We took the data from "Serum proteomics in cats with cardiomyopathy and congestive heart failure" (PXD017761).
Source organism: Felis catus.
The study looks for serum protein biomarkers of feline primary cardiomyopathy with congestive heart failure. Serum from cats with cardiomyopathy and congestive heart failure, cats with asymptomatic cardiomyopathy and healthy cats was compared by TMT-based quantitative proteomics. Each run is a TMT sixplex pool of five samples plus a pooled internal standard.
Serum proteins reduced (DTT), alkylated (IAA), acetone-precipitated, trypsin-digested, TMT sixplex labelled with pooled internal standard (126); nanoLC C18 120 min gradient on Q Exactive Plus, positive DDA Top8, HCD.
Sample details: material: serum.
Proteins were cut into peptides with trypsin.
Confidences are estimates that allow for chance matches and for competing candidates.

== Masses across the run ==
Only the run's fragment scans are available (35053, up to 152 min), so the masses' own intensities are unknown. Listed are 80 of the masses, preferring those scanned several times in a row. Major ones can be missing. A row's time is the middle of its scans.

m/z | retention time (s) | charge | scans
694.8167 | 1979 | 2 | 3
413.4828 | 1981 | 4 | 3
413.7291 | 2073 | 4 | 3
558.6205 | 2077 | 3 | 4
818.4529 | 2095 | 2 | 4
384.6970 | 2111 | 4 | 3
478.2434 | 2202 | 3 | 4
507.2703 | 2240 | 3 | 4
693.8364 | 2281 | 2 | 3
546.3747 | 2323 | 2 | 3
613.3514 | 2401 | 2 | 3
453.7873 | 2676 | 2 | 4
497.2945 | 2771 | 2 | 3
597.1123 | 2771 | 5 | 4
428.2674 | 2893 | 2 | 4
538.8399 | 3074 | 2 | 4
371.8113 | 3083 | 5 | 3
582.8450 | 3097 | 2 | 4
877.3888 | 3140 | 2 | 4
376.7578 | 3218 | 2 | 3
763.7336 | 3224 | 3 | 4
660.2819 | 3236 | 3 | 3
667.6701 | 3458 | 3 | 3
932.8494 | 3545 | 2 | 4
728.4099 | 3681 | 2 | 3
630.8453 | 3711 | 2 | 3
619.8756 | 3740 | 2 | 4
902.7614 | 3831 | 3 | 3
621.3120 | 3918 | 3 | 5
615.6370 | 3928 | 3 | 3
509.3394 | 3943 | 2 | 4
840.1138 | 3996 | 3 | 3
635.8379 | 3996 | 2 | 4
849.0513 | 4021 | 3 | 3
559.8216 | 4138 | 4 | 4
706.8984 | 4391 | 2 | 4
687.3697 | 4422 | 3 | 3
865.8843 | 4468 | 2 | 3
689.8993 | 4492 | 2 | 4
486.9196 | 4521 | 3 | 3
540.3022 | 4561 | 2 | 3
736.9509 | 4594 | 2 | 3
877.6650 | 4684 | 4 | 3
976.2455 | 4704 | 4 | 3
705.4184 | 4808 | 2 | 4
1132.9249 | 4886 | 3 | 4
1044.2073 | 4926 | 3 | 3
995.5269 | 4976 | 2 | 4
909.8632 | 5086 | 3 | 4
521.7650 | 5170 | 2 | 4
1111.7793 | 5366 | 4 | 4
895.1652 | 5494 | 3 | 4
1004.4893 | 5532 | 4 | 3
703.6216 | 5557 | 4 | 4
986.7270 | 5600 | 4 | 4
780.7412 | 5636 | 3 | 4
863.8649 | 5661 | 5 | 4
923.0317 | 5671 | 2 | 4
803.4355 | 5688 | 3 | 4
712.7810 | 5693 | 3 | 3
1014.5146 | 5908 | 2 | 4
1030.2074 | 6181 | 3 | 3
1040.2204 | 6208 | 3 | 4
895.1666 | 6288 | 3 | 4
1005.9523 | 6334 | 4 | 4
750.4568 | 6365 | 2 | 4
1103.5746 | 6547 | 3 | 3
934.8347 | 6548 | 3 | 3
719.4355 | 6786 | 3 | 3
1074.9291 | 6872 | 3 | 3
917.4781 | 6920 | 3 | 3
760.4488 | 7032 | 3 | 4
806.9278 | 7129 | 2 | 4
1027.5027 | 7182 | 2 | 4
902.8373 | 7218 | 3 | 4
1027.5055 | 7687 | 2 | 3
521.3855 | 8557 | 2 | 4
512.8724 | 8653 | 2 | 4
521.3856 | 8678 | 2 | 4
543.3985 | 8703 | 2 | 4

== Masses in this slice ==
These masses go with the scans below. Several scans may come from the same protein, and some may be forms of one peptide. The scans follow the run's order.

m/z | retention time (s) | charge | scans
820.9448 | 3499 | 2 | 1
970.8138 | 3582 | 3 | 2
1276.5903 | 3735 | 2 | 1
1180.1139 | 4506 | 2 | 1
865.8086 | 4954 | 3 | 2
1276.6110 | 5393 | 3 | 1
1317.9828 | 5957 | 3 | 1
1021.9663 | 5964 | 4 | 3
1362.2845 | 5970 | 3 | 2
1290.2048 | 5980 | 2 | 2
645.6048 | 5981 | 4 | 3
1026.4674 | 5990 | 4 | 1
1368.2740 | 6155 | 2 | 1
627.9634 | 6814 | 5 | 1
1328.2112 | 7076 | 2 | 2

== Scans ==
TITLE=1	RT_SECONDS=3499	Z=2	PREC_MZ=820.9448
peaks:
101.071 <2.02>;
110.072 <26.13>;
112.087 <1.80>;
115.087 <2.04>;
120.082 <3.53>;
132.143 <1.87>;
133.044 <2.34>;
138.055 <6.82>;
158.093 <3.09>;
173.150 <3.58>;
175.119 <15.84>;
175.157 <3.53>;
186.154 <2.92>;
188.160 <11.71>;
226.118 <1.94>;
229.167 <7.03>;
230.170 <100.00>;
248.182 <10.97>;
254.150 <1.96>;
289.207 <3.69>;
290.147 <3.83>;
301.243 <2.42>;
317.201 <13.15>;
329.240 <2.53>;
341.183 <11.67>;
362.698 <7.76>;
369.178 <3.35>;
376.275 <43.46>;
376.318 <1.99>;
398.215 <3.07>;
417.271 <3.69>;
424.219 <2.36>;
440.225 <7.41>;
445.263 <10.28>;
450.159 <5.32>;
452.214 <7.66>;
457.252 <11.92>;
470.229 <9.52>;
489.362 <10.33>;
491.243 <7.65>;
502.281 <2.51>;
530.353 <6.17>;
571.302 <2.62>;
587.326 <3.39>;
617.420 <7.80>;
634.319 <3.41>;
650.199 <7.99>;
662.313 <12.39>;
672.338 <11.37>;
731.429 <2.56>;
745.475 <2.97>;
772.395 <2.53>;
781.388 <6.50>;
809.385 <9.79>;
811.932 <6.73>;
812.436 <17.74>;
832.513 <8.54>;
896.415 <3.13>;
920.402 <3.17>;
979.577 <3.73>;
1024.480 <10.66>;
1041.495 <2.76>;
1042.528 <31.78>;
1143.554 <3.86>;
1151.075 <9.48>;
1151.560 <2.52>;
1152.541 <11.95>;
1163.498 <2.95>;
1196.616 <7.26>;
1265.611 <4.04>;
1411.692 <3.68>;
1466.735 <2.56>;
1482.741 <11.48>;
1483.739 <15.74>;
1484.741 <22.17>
Labelled peaks:
* 376.275 = y1 +K[+229.1629]
* 489.362 = y2 +I
* 617.420 = y3 +Q
* 745.475 = y4 +Q
* 832.513 = y5 +S
* 979.577 = y6 +F
* 1196.616 = y8 +GC[+57.0215]
* 317.201 = b1 +[+229.1629]-S
* 445.263 = b2 +Q
* 502.281 = b3 +G
* 662.313 = b4 +C[+57.0215]
* 809.385 = b5 +F
* 896.415 = b6 +S
* 1024.480 = b7 +Q
* 1152.541 = b8 +Q
* 1265.611 = b9 +I
* 289.207 = a1
* 417.271 = a2
* 634.319 = a4
* 781.388 = a5
* 811.932 = parent-18^2+
* 812.436 = parent-17^2+
* 101.071 = immonium Q
* 120.082 = immonium F
* 133.044 = immonium C(cam)
* 230.170 = whole tag
Suggested sequence: [+229.1629]-SQGC[+57.0215]FSQQIK[+229.1629]
ID confidence: confident, 99%
Lower-ranked matches: none
From: Alpha-2-macroglobulin (A2M, A0ABI7YCN6)

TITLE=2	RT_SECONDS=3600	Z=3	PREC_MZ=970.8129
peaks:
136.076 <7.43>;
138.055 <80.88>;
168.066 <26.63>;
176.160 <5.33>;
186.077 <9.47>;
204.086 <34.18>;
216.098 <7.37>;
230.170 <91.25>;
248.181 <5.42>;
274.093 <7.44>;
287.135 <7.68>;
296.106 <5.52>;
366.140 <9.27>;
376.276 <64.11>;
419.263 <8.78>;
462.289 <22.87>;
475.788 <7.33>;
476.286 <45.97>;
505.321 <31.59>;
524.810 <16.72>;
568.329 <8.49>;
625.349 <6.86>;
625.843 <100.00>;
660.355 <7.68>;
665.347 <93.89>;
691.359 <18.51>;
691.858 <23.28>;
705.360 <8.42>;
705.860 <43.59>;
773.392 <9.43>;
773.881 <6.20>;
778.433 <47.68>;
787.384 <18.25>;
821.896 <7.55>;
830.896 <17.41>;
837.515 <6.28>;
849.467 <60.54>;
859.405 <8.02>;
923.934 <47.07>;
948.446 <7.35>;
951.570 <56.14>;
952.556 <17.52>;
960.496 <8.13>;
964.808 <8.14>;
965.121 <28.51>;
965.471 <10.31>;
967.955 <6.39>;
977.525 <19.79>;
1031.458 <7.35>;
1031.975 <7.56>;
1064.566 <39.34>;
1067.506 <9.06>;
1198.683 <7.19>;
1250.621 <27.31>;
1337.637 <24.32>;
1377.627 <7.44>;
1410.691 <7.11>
Labelled peaks:
* 376.276 = y1 +K[+229.1629]
* 505.321 = y2 +E
* 665.347 = y3 +C[+57.0215]
* 778.433 = y4 +I
* 849.467 = y5 +A
* 977.525 = y6 +Q
* 1064.566 = y7 +S
* 1250.621 = y9 +GE
* 1337.637 = y10 +S
* 837.515 = b3 +[+229.1629]-K[+229.1629]YS
* 419.263 = b3^2+
* 951.570 = b4 +N
* 476.286 = b4^2+
* 524.810 = b5^2+ +P
* 568.329 = b6^2+ +S
* 625.843 = b7^2+ +N[+0.9840]
* 1410.691 = b8 +C[+57.0215]
* 705.860 = b8^2+
* 787.384 = b9^2+ +Y
* 830.896 = b10^2+ +S
* 859.405 = b11^2+ +G
* 923.934 = b12^2+ +E
* 960.496 = y6-17
* 821.896 = b10-18^2+
* 964.808 = parent-18^3+
* 965.121 = parent-17^3+
* 216.098 = internal-SQ
* 287.135 = internal-SQA
* 136.076 = immonium Y
* 230.170 = whole tag
Suggested sequence: [+229.1629]-K[+229.1629]YSNPSN[+0.9840]C[+57.0215]YSGESQAIC[+57.0215]EK[+229.1629]
ID confidence: confident, 98%
Lower-ranked matches: none
From: Alpha-2-macroglobulin (A2M, A0ABI7YCN6)

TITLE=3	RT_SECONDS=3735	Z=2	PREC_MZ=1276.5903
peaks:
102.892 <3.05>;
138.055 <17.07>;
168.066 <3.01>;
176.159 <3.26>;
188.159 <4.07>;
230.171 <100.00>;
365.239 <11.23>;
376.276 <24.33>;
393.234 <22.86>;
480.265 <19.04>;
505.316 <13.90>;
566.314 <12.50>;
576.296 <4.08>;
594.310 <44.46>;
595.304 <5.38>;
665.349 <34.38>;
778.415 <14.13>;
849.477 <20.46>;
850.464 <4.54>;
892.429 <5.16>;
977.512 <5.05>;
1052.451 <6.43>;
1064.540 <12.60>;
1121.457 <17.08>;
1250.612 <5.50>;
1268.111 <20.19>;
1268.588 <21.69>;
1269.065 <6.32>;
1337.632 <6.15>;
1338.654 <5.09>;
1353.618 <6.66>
Compared with scan 2, the neutral mass is about 358.25 Da lighter. Recurring here: scan 2's y1, y2, y3, y5, y6, y9 and y10. Moved by the same mass: scan 2's b8 to 1052.451 (b7 here).
Labelled peaks:
* 376.276 = y1 +K[+229.1629]
* 505.316 = y2 +E
* 665.349 = y3 +C[+57.0215]
* 849.477 = y5 +AI
* 977.512 = y6 +Q
* 1064.540 = y7 +S
* 1250.612 = y9 +GE
* 1337.632 = y10 +S
* 393.234 = b1 +[+229.1629]-Y
* 480.265 = b2 +S
* 594.310 = b3 +N
* 892.429 = b6 +PSN
* 1052.451 = b7 +C[+57.0215]
* 576.296 = b3-18
* 365.239 = a1
* 566.314 = a3
* 230.171 = whole tag
Suggested sequence: [+229.1629]-YSNPSNC[+57.0215]YSGESQAIC[+57.0215]EK[+229.1629]
ID confidence: confident, 99%
Lower-ranked matches: none
From: Alpha-2-macroglobulin (A2M, A0ABI7YCN6)

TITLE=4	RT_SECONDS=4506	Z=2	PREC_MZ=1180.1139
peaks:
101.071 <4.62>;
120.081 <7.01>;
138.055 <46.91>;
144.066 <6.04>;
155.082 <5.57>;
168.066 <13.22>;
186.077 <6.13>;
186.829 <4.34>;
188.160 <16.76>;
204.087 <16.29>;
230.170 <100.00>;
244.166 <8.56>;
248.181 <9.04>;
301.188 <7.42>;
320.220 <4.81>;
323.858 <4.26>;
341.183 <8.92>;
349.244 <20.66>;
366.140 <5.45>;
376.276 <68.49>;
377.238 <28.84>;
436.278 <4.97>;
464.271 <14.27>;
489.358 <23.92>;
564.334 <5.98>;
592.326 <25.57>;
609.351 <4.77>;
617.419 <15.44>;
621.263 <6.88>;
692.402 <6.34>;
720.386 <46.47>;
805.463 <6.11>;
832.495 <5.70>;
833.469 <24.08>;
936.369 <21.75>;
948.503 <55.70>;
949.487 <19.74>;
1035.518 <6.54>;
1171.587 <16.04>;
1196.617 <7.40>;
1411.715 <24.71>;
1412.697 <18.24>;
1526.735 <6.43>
Compared with scan 1, this peptide measures about 718.34 Da heavier. Shared peaks include scan 1's y1, y2, y3, y5 and y8. Shifted by that mass: that scan's b1 to 1035.518 (b7 here).
Labelled peaks:
* 376.276 = y1 +K[+229.1629]
* 489.358 = y2 +I
* 617.419 = y3 +Q
* 832.495 = y5 +SQ
* 1196.617 = y8 +GC[+57.0215]F
* 1411.715 = y10 +SQ
* 1526.735 = y11 +N[+0.9840]
* 377.238 = b1 +[+229.1629]-F
* 464.271 = b2 +S
* 592.326 = b3 +Q
* 720.386 = b4 +Q
* 833.469 = b5 +L
* 948.503 = b6 +N[+0.9840]
* 1035.518 = b7 +S
* 349.244 = a1
* 436.278 = a2
* 564.334 = a3
* 1171.587 = parent-17^2+
* 101.071 = immonium Q
* 120.081 = immonium F
* 230.170 = whole tag
Suggested sequence: [+229.1629]-FSQQLN[+0.9840]SQGC[+57.0215]FSQQIK[+229.1629]
ID confidence: confident, 99%
Lower-ranked matches: none
From: Alpha-2-macroglobulin (A2M, A0ABI7YCN6)

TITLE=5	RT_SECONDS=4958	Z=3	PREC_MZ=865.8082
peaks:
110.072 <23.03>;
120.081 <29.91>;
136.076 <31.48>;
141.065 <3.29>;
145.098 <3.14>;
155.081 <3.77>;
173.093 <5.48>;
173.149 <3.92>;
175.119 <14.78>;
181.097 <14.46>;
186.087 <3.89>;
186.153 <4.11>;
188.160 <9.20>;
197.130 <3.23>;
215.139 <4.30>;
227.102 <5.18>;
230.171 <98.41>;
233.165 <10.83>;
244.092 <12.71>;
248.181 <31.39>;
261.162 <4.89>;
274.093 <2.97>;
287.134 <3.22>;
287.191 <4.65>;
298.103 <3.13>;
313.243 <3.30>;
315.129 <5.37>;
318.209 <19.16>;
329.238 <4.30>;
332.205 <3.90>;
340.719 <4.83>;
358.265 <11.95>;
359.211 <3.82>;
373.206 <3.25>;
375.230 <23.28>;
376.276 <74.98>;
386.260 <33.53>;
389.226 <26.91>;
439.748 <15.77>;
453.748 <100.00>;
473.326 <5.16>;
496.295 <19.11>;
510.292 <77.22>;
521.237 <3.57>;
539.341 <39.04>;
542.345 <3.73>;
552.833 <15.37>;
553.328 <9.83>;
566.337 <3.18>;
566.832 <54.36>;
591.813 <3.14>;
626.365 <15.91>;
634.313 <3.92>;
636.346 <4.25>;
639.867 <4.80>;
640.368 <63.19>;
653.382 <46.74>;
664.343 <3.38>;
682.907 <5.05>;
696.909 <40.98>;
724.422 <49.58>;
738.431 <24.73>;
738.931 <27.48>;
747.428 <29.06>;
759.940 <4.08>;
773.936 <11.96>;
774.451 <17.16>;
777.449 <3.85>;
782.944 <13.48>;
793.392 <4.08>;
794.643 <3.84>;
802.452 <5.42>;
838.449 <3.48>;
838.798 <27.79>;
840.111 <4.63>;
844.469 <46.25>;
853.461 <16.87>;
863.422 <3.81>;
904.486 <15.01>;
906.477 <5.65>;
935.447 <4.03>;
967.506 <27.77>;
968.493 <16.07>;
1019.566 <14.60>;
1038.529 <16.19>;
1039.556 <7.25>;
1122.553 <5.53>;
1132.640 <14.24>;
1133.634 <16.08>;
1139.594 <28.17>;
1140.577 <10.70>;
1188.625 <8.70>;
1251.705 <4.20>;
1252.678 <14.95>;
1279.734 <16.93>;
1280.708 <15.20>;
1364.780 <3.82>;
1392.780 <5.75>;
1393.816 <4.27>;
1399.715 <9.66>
Labelled peaks:
* 376.276 = y1 +K[+229.1629]
* 539.341 = y2 +Y
* 653.382 = y3 +N
* 724.422 = y4 +A
* 853.461 = y5 +E
* 967.506 = y6 +N
* 1038.529 = y7 +A
* 1139.594 = y8 +T
* 1252.678 = y9 +I
* 1399.715 = y10 +F
* 287.191 = b1 +[+229.1629]-G
* 386.260 = b2 +V
* 636.346 = y3-17
* 1122.553 = y8-17
* 777.449 = b6-64
* 1019.566 = b8-64
* 358.265 = a2
* 844.469 = parent-64^3+
* 287.134 = internal-TAN
* 315.129 = internal-ANE
* 120.081 = immonium F
* 136.076 = immonium Y
* 230.171 = whole tag
Suggested sequence: [+229.1629]-GVPM[+15.9949]PNELIFITANEANYK[+229.1629]
ID confidence: probable, 90%
Lower-ranked matches: none
From: Alpha-2-macroglobulin (A2M, A0ABI7YCN6)

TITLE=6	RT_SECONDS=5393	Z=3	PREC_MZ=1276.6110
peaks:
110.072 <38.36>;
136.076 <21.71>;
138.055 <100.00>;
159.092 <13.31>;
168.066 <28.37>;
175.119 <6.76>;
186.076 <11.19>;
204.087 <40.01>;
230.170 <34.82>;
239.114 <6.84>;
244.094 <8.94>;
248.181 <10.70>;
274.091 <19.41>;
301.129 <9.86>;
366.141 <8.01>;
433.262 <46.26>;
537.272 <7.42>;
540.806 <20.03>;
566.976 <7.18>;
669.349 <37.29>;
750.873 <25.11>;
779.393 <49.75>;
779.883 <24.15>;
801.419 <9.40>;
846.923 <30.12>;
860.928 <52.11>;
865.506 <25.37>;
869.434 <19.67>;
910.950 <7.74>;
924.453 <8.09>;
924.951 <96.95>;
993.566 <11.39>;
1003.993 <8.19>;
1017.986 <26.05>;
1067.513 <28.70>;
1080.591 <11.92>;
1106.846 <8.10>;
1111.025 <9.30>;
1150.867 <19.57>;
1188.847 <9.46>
Labelled peaks:
* 801.419 = y7
* 865.506 = b3 +[+229.1629]-YK[+229.1629]D
* 433.262 = b3^2+
* 993.566 = b4 +Q
* 1080.591 = b5 +S
* 540.806 = b5^2+
* 669.349 = b7^2+ +PC[+57.0215]
* 750.873 = b8^2+ +Y
* 779.393 = b9^2+ +G
* 860.928 = b10^2+ +Y
* 924.951 = b11^2+ +Q
* 1017.986 = b12^2+ +W
* 1067.513 = b13^2+ +V
* 1111.025 = b14^2+ +S
* 239.114 = internal-HT
* 301.129 = internal-YH
* 110.072 = immonium H
* 136.076 = immonium Y
* 159.092 = immonium W
* 230.170 = whole tag
Suggested sequence: [+229.1629]-YK[+229.1629]DQSPC[+57.0215]YGYQWVSAENEEAYHTANLVF
ID confidence: probable, 90%
Lower-ranked matches: none
From: Alpha-2-macroglobulin (A2M, A0ABI7YCN6)

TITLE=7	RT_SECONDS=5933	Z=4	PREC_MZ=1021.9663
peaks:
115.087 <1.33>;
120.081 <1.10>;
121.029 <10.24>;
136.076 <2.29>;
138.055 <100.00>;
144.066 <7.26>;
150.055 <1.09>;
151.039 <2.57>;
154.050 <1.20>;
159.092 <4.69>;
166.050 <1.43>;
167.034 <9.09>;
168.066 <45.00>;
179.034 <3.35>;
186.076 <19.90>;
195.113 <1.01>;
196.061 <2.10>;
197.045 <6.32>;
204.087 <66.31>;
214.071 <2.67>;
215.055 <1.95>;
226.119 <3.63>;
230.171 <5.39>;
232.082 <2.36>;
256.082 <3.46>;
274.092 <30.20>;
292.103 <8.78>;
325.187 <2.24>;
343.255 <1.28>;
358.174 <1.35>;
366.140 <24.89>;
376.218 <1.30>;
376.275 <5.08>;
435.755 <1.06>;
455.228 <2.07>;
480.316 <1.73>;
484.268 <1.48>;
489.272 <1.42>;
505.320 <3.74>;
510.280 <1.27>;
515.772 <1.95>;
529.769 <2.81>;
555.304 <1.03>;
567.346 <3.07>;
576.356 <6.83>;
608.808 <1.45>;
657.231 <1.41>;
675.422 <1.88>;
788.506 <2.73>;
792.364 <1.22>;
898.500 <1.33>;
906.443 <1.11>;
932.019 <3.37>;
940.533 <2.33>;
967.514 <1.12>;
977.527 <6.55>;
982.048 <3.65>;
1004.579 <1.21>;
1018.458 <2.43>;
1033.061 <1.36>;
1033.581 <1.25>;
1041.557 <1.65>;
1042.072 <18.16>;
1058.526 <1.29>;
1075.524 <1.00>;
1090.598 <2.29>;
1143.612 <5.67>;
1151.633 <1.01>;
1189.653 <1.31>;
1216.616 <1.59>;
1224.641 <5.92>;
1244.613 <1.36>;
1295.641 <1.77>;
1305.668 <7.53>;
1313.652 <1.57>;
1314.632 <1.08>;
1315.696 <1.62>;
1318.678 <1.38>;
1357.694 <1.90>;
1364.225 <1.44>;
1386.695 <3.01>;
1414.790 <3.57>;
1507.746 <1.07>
Labelled peaks:
* 376.275 = y1 +K[+229.1629]
* 505.320 = y2 +E
* 576.356 = y3 +A
* 675.422 = y4 +V
* 788.506 = y5 +L
* 1004.579 = y7 +TD
* 1151.633 = y8 +F
* 977.527 = b7
* 1075.524 = b8-17
* 138.055 = HexNAc fragment oxonium
* 144.066 = HexNAc fragment oxonium
* 168.066 = HexNAc-2H2O oxonium
* 186.076 = HexNAc-H2O oxonium
* 204.087 = HexNAc oxonium
* 274.092 = NeuAc-H2O oxonium
* 292.103 = NeuAc oxonium
* 366.140 = HexHexNAc oxonium
* 657.231 = HexHexNAcNeuAc oxonium
* 940.533 = Y0^2+
* 1042.072 = Y1^2+
* 1143.612 = Y2^2+
* 1224.641 = Y3^2+
* 1305.668 = Y4^2+
* 1386.695 = Y5^2+
* 120.081 = immonium F
* 230.171 = whole tag
Suggested sequence: [+229.1629]-GN[+2204.7724]QSLFTDLVAEK[+229.1629]
ID confidence: probable, 90%
Lower-ranked matches: none
From: Alpha-2-macroglobulin (A2M, A0ABI7YCN6)

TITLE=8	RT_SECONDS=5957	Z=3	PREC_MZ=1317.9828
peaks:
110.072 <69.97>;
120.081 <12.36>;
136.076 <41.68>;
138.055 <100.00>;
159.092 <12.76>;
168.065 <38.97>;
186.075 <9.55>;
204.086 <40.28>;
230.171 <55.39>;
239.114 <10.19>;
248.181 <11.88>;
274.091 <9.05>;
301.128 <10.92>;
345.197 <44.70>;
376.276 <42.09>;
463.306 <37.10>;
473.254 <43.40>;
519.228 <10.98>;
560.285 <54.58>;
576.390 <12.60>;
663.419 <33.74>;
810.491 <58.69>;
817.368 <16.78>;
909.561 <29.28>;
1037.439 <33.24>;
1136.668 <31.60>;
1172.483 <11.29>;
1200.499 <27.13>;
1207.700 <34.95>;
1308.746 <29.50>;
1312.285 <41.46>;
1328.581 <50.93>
Labelled peaks:
* 376.276 = y1 +K[+229.1629]
* 463.306 = y2 +S
* 576.390 = y3 +L
* 663.419 = y4 +S
* 810.491 = y5 +F
* 909.561 = y6 +V
* 1136.668 = y8 +NL
* 345.197 = b1 +[+229.1629]-D
* 473.254 = b2 +Q
* 560.285 = b3 +S
* 817.368 = b5 +PC[+57.0215]
* 1037.439 = b7 +YG
* 1200.499 = b8 +Y
* 1328.581 = b9 +Q
* 1312.285 = parent-17^3+
* 239.114 = internal-HT
* 301.128 = internal-YH
* 110.072 = immonium H
* 120.081 = immonium F
* 136.076 = immonium Y
* 159.092 = immonium W
* 230.171 = whole tag
Suggested sequence: [+229.1629]-DQSPC[+57.0215]YGYQWVSAENEEAYHTANLVFSLSK[+229.1629]
ID confidence: probable, 90%
Lower-ranked matches: none
From: Alpha-2-macroglobulin (A2M, A0ABI7YCN6)

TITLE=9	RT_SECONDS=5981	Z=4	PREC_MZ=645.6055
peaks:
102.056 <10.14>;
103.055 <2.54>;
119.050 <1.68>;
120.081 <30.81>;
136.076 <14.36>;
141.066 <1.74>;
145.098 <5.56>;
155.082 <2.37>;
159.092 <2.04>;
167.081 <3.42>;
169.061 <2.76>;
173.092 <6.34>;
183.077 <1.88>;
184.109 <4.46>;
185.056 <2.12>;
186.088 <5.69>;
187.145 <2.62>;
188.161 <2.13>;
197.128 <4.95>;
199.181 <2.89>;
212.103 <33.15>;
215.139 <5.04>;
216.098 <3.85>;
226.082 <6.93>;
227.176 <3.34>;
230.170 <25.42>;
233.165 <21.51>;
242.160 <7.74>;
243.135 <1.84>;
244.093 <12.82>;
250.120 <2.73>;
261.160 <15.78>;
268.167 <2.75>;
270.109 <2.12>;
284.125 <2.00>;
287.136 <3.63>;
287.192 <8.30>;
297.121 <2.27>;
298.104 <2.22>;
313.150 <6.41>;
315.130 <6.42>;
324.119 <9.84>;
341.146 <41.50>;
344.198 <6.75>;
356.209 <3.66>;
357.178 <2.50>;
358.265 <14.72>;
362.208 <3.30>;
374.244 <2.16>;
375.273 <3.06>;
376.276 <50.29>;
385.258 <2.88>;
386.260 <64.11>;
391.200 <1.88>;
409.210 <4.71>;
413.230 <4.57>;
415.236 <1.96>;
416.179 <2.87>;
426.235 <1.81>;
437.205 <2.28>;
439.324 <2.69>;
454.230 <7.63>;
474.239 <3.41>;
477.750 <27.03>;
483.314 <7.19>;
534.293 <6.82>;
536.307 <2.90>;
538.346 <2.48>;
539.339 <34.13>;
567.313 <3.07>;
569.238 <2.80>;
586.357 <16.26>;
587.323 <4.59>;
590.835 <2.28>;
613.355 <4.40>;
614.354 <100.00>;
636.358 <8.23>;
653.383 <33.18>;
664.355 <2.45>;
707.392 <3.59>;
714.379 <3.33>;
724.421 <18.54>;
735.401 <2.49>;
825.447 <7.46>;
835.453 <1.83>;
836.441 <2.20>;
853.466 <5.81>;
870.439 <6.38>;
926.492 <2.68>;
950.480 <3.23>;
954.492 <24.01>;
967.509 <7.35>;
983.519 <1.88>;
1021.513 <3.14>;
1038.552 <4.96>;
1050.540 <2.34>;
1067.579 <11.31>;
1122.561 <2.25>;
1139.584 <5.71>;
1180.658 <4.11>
Against scan 5, the neutral mass is about 16.01 Da lighter. Shared peaks include that scan's y1, y2, y3, y4, y5, y6, y7 and y8.
Labelled peaks:
* 376.276 = y1 +K[+229.1629]
* 539.339 = y2 +Y
* 653.383 = y3 +N
* 724.421 = y4 +A
* 853.466 = y5 +E
* 967.509 = y6 +N
* 1038.552 = y7 +A
* 1139.584 = y8 +T
* 287.192 = b1 +[+229.1629]-G
* 386.260 = b2 +V
* 483.314 = b3 +P
* 614.354 = b4 +M
* 825.447 = b6 +PN
* 954.492 = b7 +E
* 1067.579 = b8 +L
* 1180.658 = b9 +I
* 636.358 = y3-17
* 707.392 = y4-17
* 835.453 = y5-18
* 836.441 = y5-17
* 950.480 = y6-17
* 1021.513 = y7-17
* 1122.561 = y8-17
* 926.492 = y14-17^2+
* 1050.540 = b8-17
* 358.265 = a2
* 586.357 = a4
* 145.098 = internal-TA-28
* 155.082 = internal-TA-18
* 173.092 = internal-TA
* 184.109 = internal-PN-28
* 186.088 = internal-AN
* 187.145 = internal-IT-28
* 197.128 = internal-VP
* 199.181 = internal-LI-28
* 212.103 = internal-PN
* 215.139 = internal-IT
* 216.098 = internal-NE-28
* 226.082 = internal-NE-18
* 227.176 = internal-LI
* 233.165 = internal-IF-28
* 243.135 = internal-EL
* 244.093 = internal-NE
* 261.160 = internal-IF
* 287.136 = internal-TAN
* 297.121 = internal-ANE-18
* 315.130 = internal-ANE
* 341.146 = internal-PNE
* 344.198 = internal-FIT-18
* 357.178 = internal-NEL
* 362.208 = internal-FIT
* 374.244 = internal-LIF
* 416.179 = internal-TANE
* 454.230 = internal-PNEL
* 567.313 = internal-PNELI
* 569.238 = internal-PMPNE
* 714.379 = internal-PNELIF
* 102.056 = immonium E
* 120.081 = immonium F
* 136.076 = immonium Y
* 230.170 = whole tag
Suggested sequence: [+229.1629]-GVPMPNELIFITANEANYK[+229.1629]
ID confidence: confident, 99%
Lower-ranked matches: none
From: Alpha-2-macroglobulin (A2M, A0ABI7YCN6)

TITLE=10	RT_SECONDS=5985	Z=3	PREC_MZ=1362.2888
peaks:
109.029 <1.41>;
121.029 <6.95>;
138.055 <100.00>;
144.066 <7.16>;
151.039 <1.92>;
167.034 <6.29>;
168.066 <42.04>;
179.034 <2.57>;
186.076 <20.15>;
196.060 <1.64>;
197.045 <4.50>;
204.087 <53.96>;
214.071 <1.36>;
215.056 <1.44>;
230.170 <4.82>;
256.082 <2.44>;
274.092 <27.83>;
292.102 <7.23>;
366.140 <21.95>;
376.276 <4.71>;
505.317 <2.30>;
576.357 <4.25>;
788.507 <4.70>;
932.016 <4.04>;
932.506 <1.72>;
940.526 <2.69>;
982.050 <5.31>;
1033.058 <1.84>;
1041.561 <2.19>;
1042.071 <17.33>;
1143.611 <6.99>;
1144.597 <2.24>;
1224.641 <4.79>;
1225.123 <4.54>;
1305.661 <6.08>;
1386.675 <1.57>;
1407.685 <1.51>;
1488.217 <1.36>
Labelled peaks:
* 376.276 = y1 +K[+229.1629]
* 505.317 = y2 +E
* 576.357 = y3 +A
* 788.507 = y5 +LV
* 138.055 = HexNAc fragment oxonium
* 144.066 = HexNAc fragment oxonium
* 168.066 = HexNAc-2H2O oxonium
* 186.076 = HexNAc-H2O oxonium
* 204.087 = HexNAc oxonium
* 274.092 = NeuAc-H2O oxonium
* 292.102 = NeuAc oxonium
* 366.140 = HexHexNAc oxonium
* 940.526 = Y0^2+
* 1042.071 = Y1^2+
* 1143.611 = Y2^2+
* 1224.641 = Y3^2+
* 1305.661 = Y4^2+
* 1386.675 = Y5^2+
* 230.170 = whole tag
Suggested sequence: [+229.1629]-GN[+2204.7724]QSLFTDLVAEK[+229.1629]
ID confidence: probable, 90%
Lower-ranked matches: none
From: Alpha-2-macroglobulin (A2M, A0ABI7YCN6)

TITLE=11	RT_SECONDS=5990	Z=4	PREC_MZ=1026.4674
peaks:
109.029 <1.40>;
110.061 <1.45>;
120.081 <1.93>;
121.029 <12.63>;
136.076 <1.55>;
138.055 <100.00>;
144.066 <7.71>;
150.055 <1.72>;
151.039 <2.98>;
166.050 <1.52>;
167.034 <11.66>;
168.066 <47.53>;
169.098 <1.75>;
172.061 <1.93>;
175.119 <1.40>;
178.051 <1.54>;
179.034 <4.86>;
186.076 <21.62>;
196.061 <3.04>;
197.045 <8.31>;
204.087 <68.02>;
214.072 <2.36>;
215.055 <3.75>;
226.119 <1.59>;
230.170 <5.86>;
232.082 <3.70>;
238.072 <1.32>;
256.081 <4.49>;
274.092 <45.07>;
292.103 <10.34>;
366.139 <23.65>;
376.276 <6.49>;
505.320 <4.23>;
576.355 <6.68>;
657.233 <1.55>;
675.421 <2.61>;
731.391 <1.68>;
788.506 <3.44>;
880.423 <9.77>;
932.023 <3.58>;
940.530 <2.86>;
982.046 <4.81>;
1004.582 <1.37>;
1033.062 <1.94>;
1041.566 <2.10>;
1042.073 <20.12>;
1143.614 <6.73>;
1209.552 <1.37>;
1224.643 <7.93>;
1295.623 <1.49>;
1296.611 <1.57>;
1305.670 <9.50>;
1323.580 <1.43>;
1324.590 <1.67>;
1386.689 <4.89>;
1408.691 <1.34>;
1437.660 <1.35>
Labelled peaks:
* 376.276 = y1 +K[+229.1629]
* 505.320 = y2 +E
* 576.355 = y3 +A
* 675.421 = y4 +V
* 788.506 = y5 +L
* 1004.582 = y7 +TD
* 138.055 = HexNAc fragment oxonium
* 144.066 = HexNAc fragment oxonium
* 168.066 = HexNAc-2H2O oxonium
* 186.076 = HexNAc-H2O oxonium
* 204.087 = HexNAc oxonium
* 366.139 = HexHexNAc oxonium
* 940.530 = Y0^2+
* 1042.073 = Y1^2+
* 1143.614 = Y2^2+
* 1224.643 = Y3^2+
* 1305.670 = Y4^2+
* 1386.689 = Y5^2+
* 120.081 = immonium F
* 230.170 = whole tag
Suggested sequence: [+229.1629]-GNQSLFTDLVAEK[+229.1629] plus an N-glycan near 2223 Da; its composition is open
ID confidence: probable, 90%
Lower-ranked matches: none
From: Alpha-2-macroglobulin (A2M, A0ABI7YCN6)

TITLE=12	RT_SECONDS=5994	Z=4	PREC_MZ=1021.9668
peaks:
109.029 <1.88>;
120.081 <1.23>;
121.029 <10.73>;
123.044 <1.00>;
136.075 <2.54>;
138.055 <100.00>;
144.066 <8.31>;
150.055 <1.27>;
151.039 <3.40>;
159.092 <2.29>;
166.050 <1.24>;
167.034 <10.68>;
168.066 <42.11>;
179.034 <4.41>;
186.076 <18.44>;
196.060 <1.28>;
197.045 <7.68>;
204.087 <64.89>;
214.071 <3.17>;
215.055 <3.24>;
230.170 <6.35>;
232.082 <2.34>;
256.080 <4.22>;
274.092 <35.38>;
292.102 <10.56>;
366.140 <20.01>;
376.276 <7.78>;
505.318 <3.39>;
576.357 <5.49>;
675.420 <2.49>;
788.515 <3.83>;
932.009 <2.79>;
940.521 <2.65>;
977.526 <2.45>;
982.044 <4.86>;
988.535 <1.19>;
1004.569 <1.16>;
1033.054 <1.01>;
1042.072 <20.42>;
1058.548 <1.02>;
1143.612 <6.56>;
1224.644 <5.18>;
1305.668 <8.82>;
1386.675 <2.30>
Labelled peaks:
* 376.276 = y1 +K[+229.1629]
* 505.318 = y2 +E
* 576.357 = y3 +A
* 675.420 = y4 +V
* 788.515 = y5 +L
* 1004.569 = y7 +TD
* 977.526 = b7
* 138.055 = HexNAc fragment oxonium
* 144.066 = HexNAc fragment oxonium
* 168.066 = HexNAc-2H2O oxonium
* 186.076 = HexNAc-H2O oxonium
* 204.087 = HexNAc oxonium
* 274.092 = NeuAc-H2O oxonium
* 292.102 = NeuAc oxonium
* 366.140 = HexHexNAc oxonium
* 940.521 = Y0^2+
* 1042.072 = Y1^2+
* 1143.612 = Y2^2+
* 1224.644 = Y3^2+
* 1305.668 = Y4^2+
* 1386.675 = Y5^2+
* 120.081 = immonium F
* 230.170 = whole tag
Suggested sequence: [+229.1629]-GN[+2204.7724]QSLFTDLVAEK[+229.1629]
ID confidence: probable, 90%
Lower-ranked matches: none
From: Alpha-2-macroglobulin (A2M, A0ABI7YCN6)

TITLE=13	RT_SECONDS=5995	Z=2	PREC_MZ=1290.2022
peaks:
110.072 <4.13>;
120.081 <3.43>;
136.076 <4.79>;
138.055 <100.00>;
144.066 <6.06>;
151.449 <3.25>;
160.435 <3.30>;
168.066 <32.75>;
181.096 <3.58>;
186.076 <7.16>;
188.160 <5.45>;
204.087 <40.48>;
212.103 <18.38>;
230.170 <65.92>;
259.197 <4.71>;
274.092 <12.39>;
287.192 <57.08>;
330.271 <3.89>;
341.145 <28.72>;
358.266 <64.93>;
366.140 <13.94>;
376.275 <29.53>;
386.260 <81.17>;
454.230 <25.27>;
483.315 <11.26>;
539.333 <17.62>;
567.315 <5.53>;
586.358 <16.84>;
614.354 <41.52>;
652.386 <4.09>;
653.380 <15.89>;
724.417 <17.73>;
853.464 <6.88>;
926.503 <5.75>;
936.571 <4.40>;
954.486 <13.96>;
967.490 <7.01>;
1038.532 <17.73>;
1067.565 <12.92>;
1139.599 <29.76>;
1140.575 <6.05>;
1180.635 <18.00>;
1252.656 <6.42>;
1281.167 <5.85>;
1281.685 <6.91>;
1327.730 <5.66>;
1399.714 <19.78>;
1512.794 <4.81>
Same neutral mass as scan 9, in a different charge state and at about the same time. Recurring here: that scan's y1, y2, y3, y4, y5, y6, y7 and y8.
Labelled peaks:
* 376.275 = y1 +K[+229.1629]
* 539.333 = y2 +Y
* 653.380 = y3 +N
* 724.417 = y4 +A
* 853.464 = y5 +E
* 967.490 = y6 +N
* 1038.532 = y7 +A
* 1139.599 = y8 +T
* 1252.656 = y9 +I
* 1399.714 = y10 +F
* 287.192 = b1 +[+229.1629]-G
* 386.260 = b2 +V
* 483.315 = b3 +P
* 614.354 = b4 +M
* 954.486 = b7 +PNE
* 1067.565 = b8 +L
* 1327.730 = b10 +IF
* 926.503 = y14-17^2+
* 259.197 = a1
* 358.266 = a2
* 586.358 = a4
* 1281.685 = parent-17^2+
* 212.103 = internal-PN
* 341.145 = internal-PNE
* 454.230 = internal-PNEL
* 567.315 = internal-PNELI
* 120.081 = immonium F
* 136.076 = immonium Y
* 230.170 = whole tag
Suggested sequence: [+229.1629]-GVPMPNELIFITANEANYK[+229.1629]
ID confidence: confident, 99%
Lower-ranked matches: none
From: Alpha-2-macroglobulin (A2M, A0ABI7YCN6)

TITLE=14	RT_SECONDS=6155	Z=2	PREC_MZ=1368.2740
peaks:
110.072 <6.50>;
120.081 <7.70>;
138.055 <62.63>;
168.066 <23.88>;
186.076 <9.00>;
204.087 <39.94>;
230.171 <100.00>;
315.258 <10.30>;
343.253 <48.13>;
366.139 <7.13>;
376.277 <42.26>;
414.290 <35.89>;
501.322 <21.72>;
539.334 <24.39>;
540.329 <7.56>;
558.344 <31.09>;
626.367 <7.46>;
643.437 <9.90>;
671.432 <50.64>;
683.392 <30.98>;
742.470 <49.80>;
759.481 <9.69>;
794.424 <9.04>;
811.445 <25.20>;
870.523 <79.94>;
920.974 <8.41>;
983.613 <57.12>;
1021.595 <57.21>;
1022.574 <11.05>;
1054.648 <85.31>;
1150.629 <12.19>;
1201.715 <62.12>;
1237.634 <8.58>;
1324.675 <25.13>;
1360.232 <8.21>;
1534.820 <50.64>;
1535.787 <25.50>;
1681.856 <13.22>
Labelled peaks:
* 376.277 = y1 +K[+229.1629]
* 539.334 = y2 +Y
* 626.367 = y3 +S
* 683.392 = y4 +G
* 811.445 = y5 +Q
* 1021.595 = y7 +PI
* 1150.629 = y8 +E
* 1324.675 = y10 +SS
* 1534.820 = y12 +PL
* 343.253 = b1 +[+229.1629]-L
* 414.290 = b2 +A
* 501.322 = b3 +S
* 558.344 = b4 +G
* 671.432 = b5 +L
* 742.470 = b6 +A
* 870.523 = b7 +Q
* 983.613 = b8 +L
* 1054.648 = b9 +A
* 1201.715 = b10 +F
* 794.424 = y5-17
* 540.329 = b4-18
* 315.258 = a1
* 643.437 = a5
* 120.081 = immonium F
* 230.171 = whole tag
Suggested sequence: [+229.1629]-LASGLAQLAFPLSSEPIQGSYK[+229.1629]
ID confidence: confident, 99%
Lower-ranked matches: none
From: Alpha-2-macroglobulin (A2M, A0ABI7YCN6)

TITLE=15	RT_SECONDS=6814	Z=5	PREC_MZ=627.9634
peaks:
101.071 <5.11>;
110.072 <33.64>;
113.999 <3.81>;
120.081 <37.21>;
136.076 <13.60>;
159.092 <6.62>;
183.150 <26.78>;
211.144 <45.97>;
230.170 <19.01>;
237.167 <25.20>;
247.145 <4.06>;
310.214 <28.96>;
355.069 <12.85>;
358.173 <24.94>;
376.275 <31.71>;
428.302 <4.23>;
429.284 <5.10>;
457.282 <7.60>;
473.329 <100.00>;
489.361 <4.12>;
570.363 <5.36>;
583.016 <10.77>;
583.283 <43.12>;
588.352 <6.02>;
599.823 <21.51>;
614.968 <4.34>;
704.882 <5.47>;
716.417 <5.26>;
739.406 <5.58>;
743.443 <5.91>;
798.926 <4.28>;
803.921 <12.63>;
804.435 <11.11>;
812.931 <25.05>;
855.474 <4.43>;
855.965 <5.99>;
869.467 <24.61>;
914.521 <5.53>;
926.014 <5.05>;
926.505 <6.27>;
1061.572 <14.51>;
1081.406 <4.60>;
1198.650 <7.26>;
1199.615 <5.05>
Labelled peaks:
* 376.275 = y1 +K[+229.1629]
* 473.329 = y2 +P
* 237.167 = y2^2+
* 588.352 = y3 +D
* 716.417 = y4 +Q
* 428.302 = b2 +[+229.1629]-VV
* 743.443 = b5 +SLD
* 914.521 = b7 +GN
* 1061.572 = b8 +F
* 1198.650 = b9 +H
* 599.823 = b9^2+
* 704.882 = b11^2+ +PL
* 812.931 = b13^2+ +SE
* 869.467 = b14^2+ +L
* 926.014 = b15^2+ +I
* 739.406 = b12-18^2+
* 803.921 = b13-18^2+
* 183.150 = internal-PL-28
* 211.144 = internal-PL
* 247.145 = internal-VF
* 310.214 = internal-PLV
* 457.282 = internal-PLVF
* 570.363 = internal-PLVFI
* 101.071 = immonium Q
* 110.072 = immonium H
* 120.081 = immonium F
* 230.170 = whole tag
Suggested sequence: [+229.1629]-VVSLDGNFHPLSELIPLVFIQDPK[+229.1629]
ID confidence: confident, 99%
Lower-ranked matches: none
From: Alpha-2-macroglobulin (A2M, A0ABI7YCN6)

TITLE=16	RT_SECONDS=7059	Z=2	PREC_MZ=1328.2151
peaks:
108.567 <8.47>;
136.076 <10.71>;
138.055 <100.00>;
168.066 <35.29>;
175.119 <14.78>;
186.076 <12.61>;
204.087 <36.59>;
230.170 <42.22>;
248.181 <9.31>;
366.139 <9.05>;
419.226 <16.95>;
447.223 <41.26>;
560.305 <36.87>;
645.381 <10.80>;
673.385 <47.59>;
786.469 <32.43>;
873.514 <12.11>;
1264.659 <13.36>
Labelled peaks:
* 175.119 = y1 +R
* 447.223 = b2 +[+229.1629]-GC[+57.0215]
* 560.305 = b3 +I
* 673.385 = b4 +L
* 786.469 = b5 +L
* 873.514 = b6 +S
* 1264.659 = b9 +YLD
* 419.226 = a2
* 136.076 = immonium Y
* 230.170 = whole tag
Suggested sequence: [+229.1629]-GC[+57.0215]ILLSYLDETVTVSASLESLR
ID confidence: probable, 90%
Lower-ranked matches: none
From: Alpha-2-macroglobulin (A2M, A0ABI7YCN6)

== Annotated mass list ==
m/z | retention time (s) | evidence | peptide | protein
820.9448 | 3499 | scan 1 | [+229.1629]-SQGC[+57.0215]FSQQIK[+229.1629] | A2M
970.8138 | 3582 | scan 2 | [+229.1629]-K[+229.1629]YSNPSN[+0.9840]C[+57.0215]YSGESQAIC[+57.0215]EK[+229.1629] | A2M
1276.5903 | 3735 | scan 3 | [+229.1629]-YSNPSNC[+57.0215]YSGESQAIC[+57.0215]EK[+229.1629] | A2M
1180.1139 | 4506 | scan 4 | [+229.1629]-FSQQLN[+0.9840]SQGC[+57.0215]FSQQIK[+229.1629] | A2M
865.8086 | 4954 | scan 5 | [+229.1629]-GVPM[+15.9949]PNELIFITANEANYK[+229.1629] | A2M
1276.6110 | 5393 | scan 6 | [+229.1629]-YK[+229.1629]DQSPC[+57.0215]YGYQWVSAENEEAYHTANLVF | A2M
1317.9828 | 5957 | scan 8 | [+229.1629]-DQSPC[+57.0215]YGYQWVSAENEEAYHTANLVFSLSK[+229.1629] | A2M
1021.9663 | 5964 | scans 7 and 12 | [+229.1629]-GN[+2204.7724]QSLFTDLVAEK[+229.1629] | A2M
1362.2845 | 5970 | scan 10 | [+229.1629]-GN[+2204.7724]QSLFTDLVAEK[+229.1629] | A2M
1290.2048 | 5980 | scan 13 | [+229.1629]-GVPMPNELIFITANEANYK[+229.1629] | A2M
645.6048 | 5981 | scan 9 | [+229.1629]-GVPMPNELIFITANEANYK[+229.1629] | A2M
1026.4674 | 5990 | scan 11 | [+229.1629]-GNQSLFTDLVAEK[+229.1629] with an N-glycan of about 2223 Da, composition not settled | A2M
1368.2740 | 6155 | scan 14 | [+229.1629]-LASGLAQLAFPLSSEPIQGSYK[+229.1629] | A2M
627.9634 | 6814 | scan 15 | [+229.1629]-VVSLDGNFHPLSELIPLVFIQDPK[+229.1629] | A2M
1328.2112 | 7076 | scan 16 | [+229.1629]-GC[+57.0215]ILLSYLDETVTVSASLESLR | A2M

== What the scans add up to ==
- Scans 1, 2, 3, 4, 5, 6, 7, 8, 9, 10, 11, 12, 13, 14, 15 and 16: 11 peptides of Alpha-2-macroglobulin (A2M, A0ABI7YCN6). These scans cover residues 36-70, 137-160, 172-193, 260-294, 365-383 and 414-445 of its 1464 residues.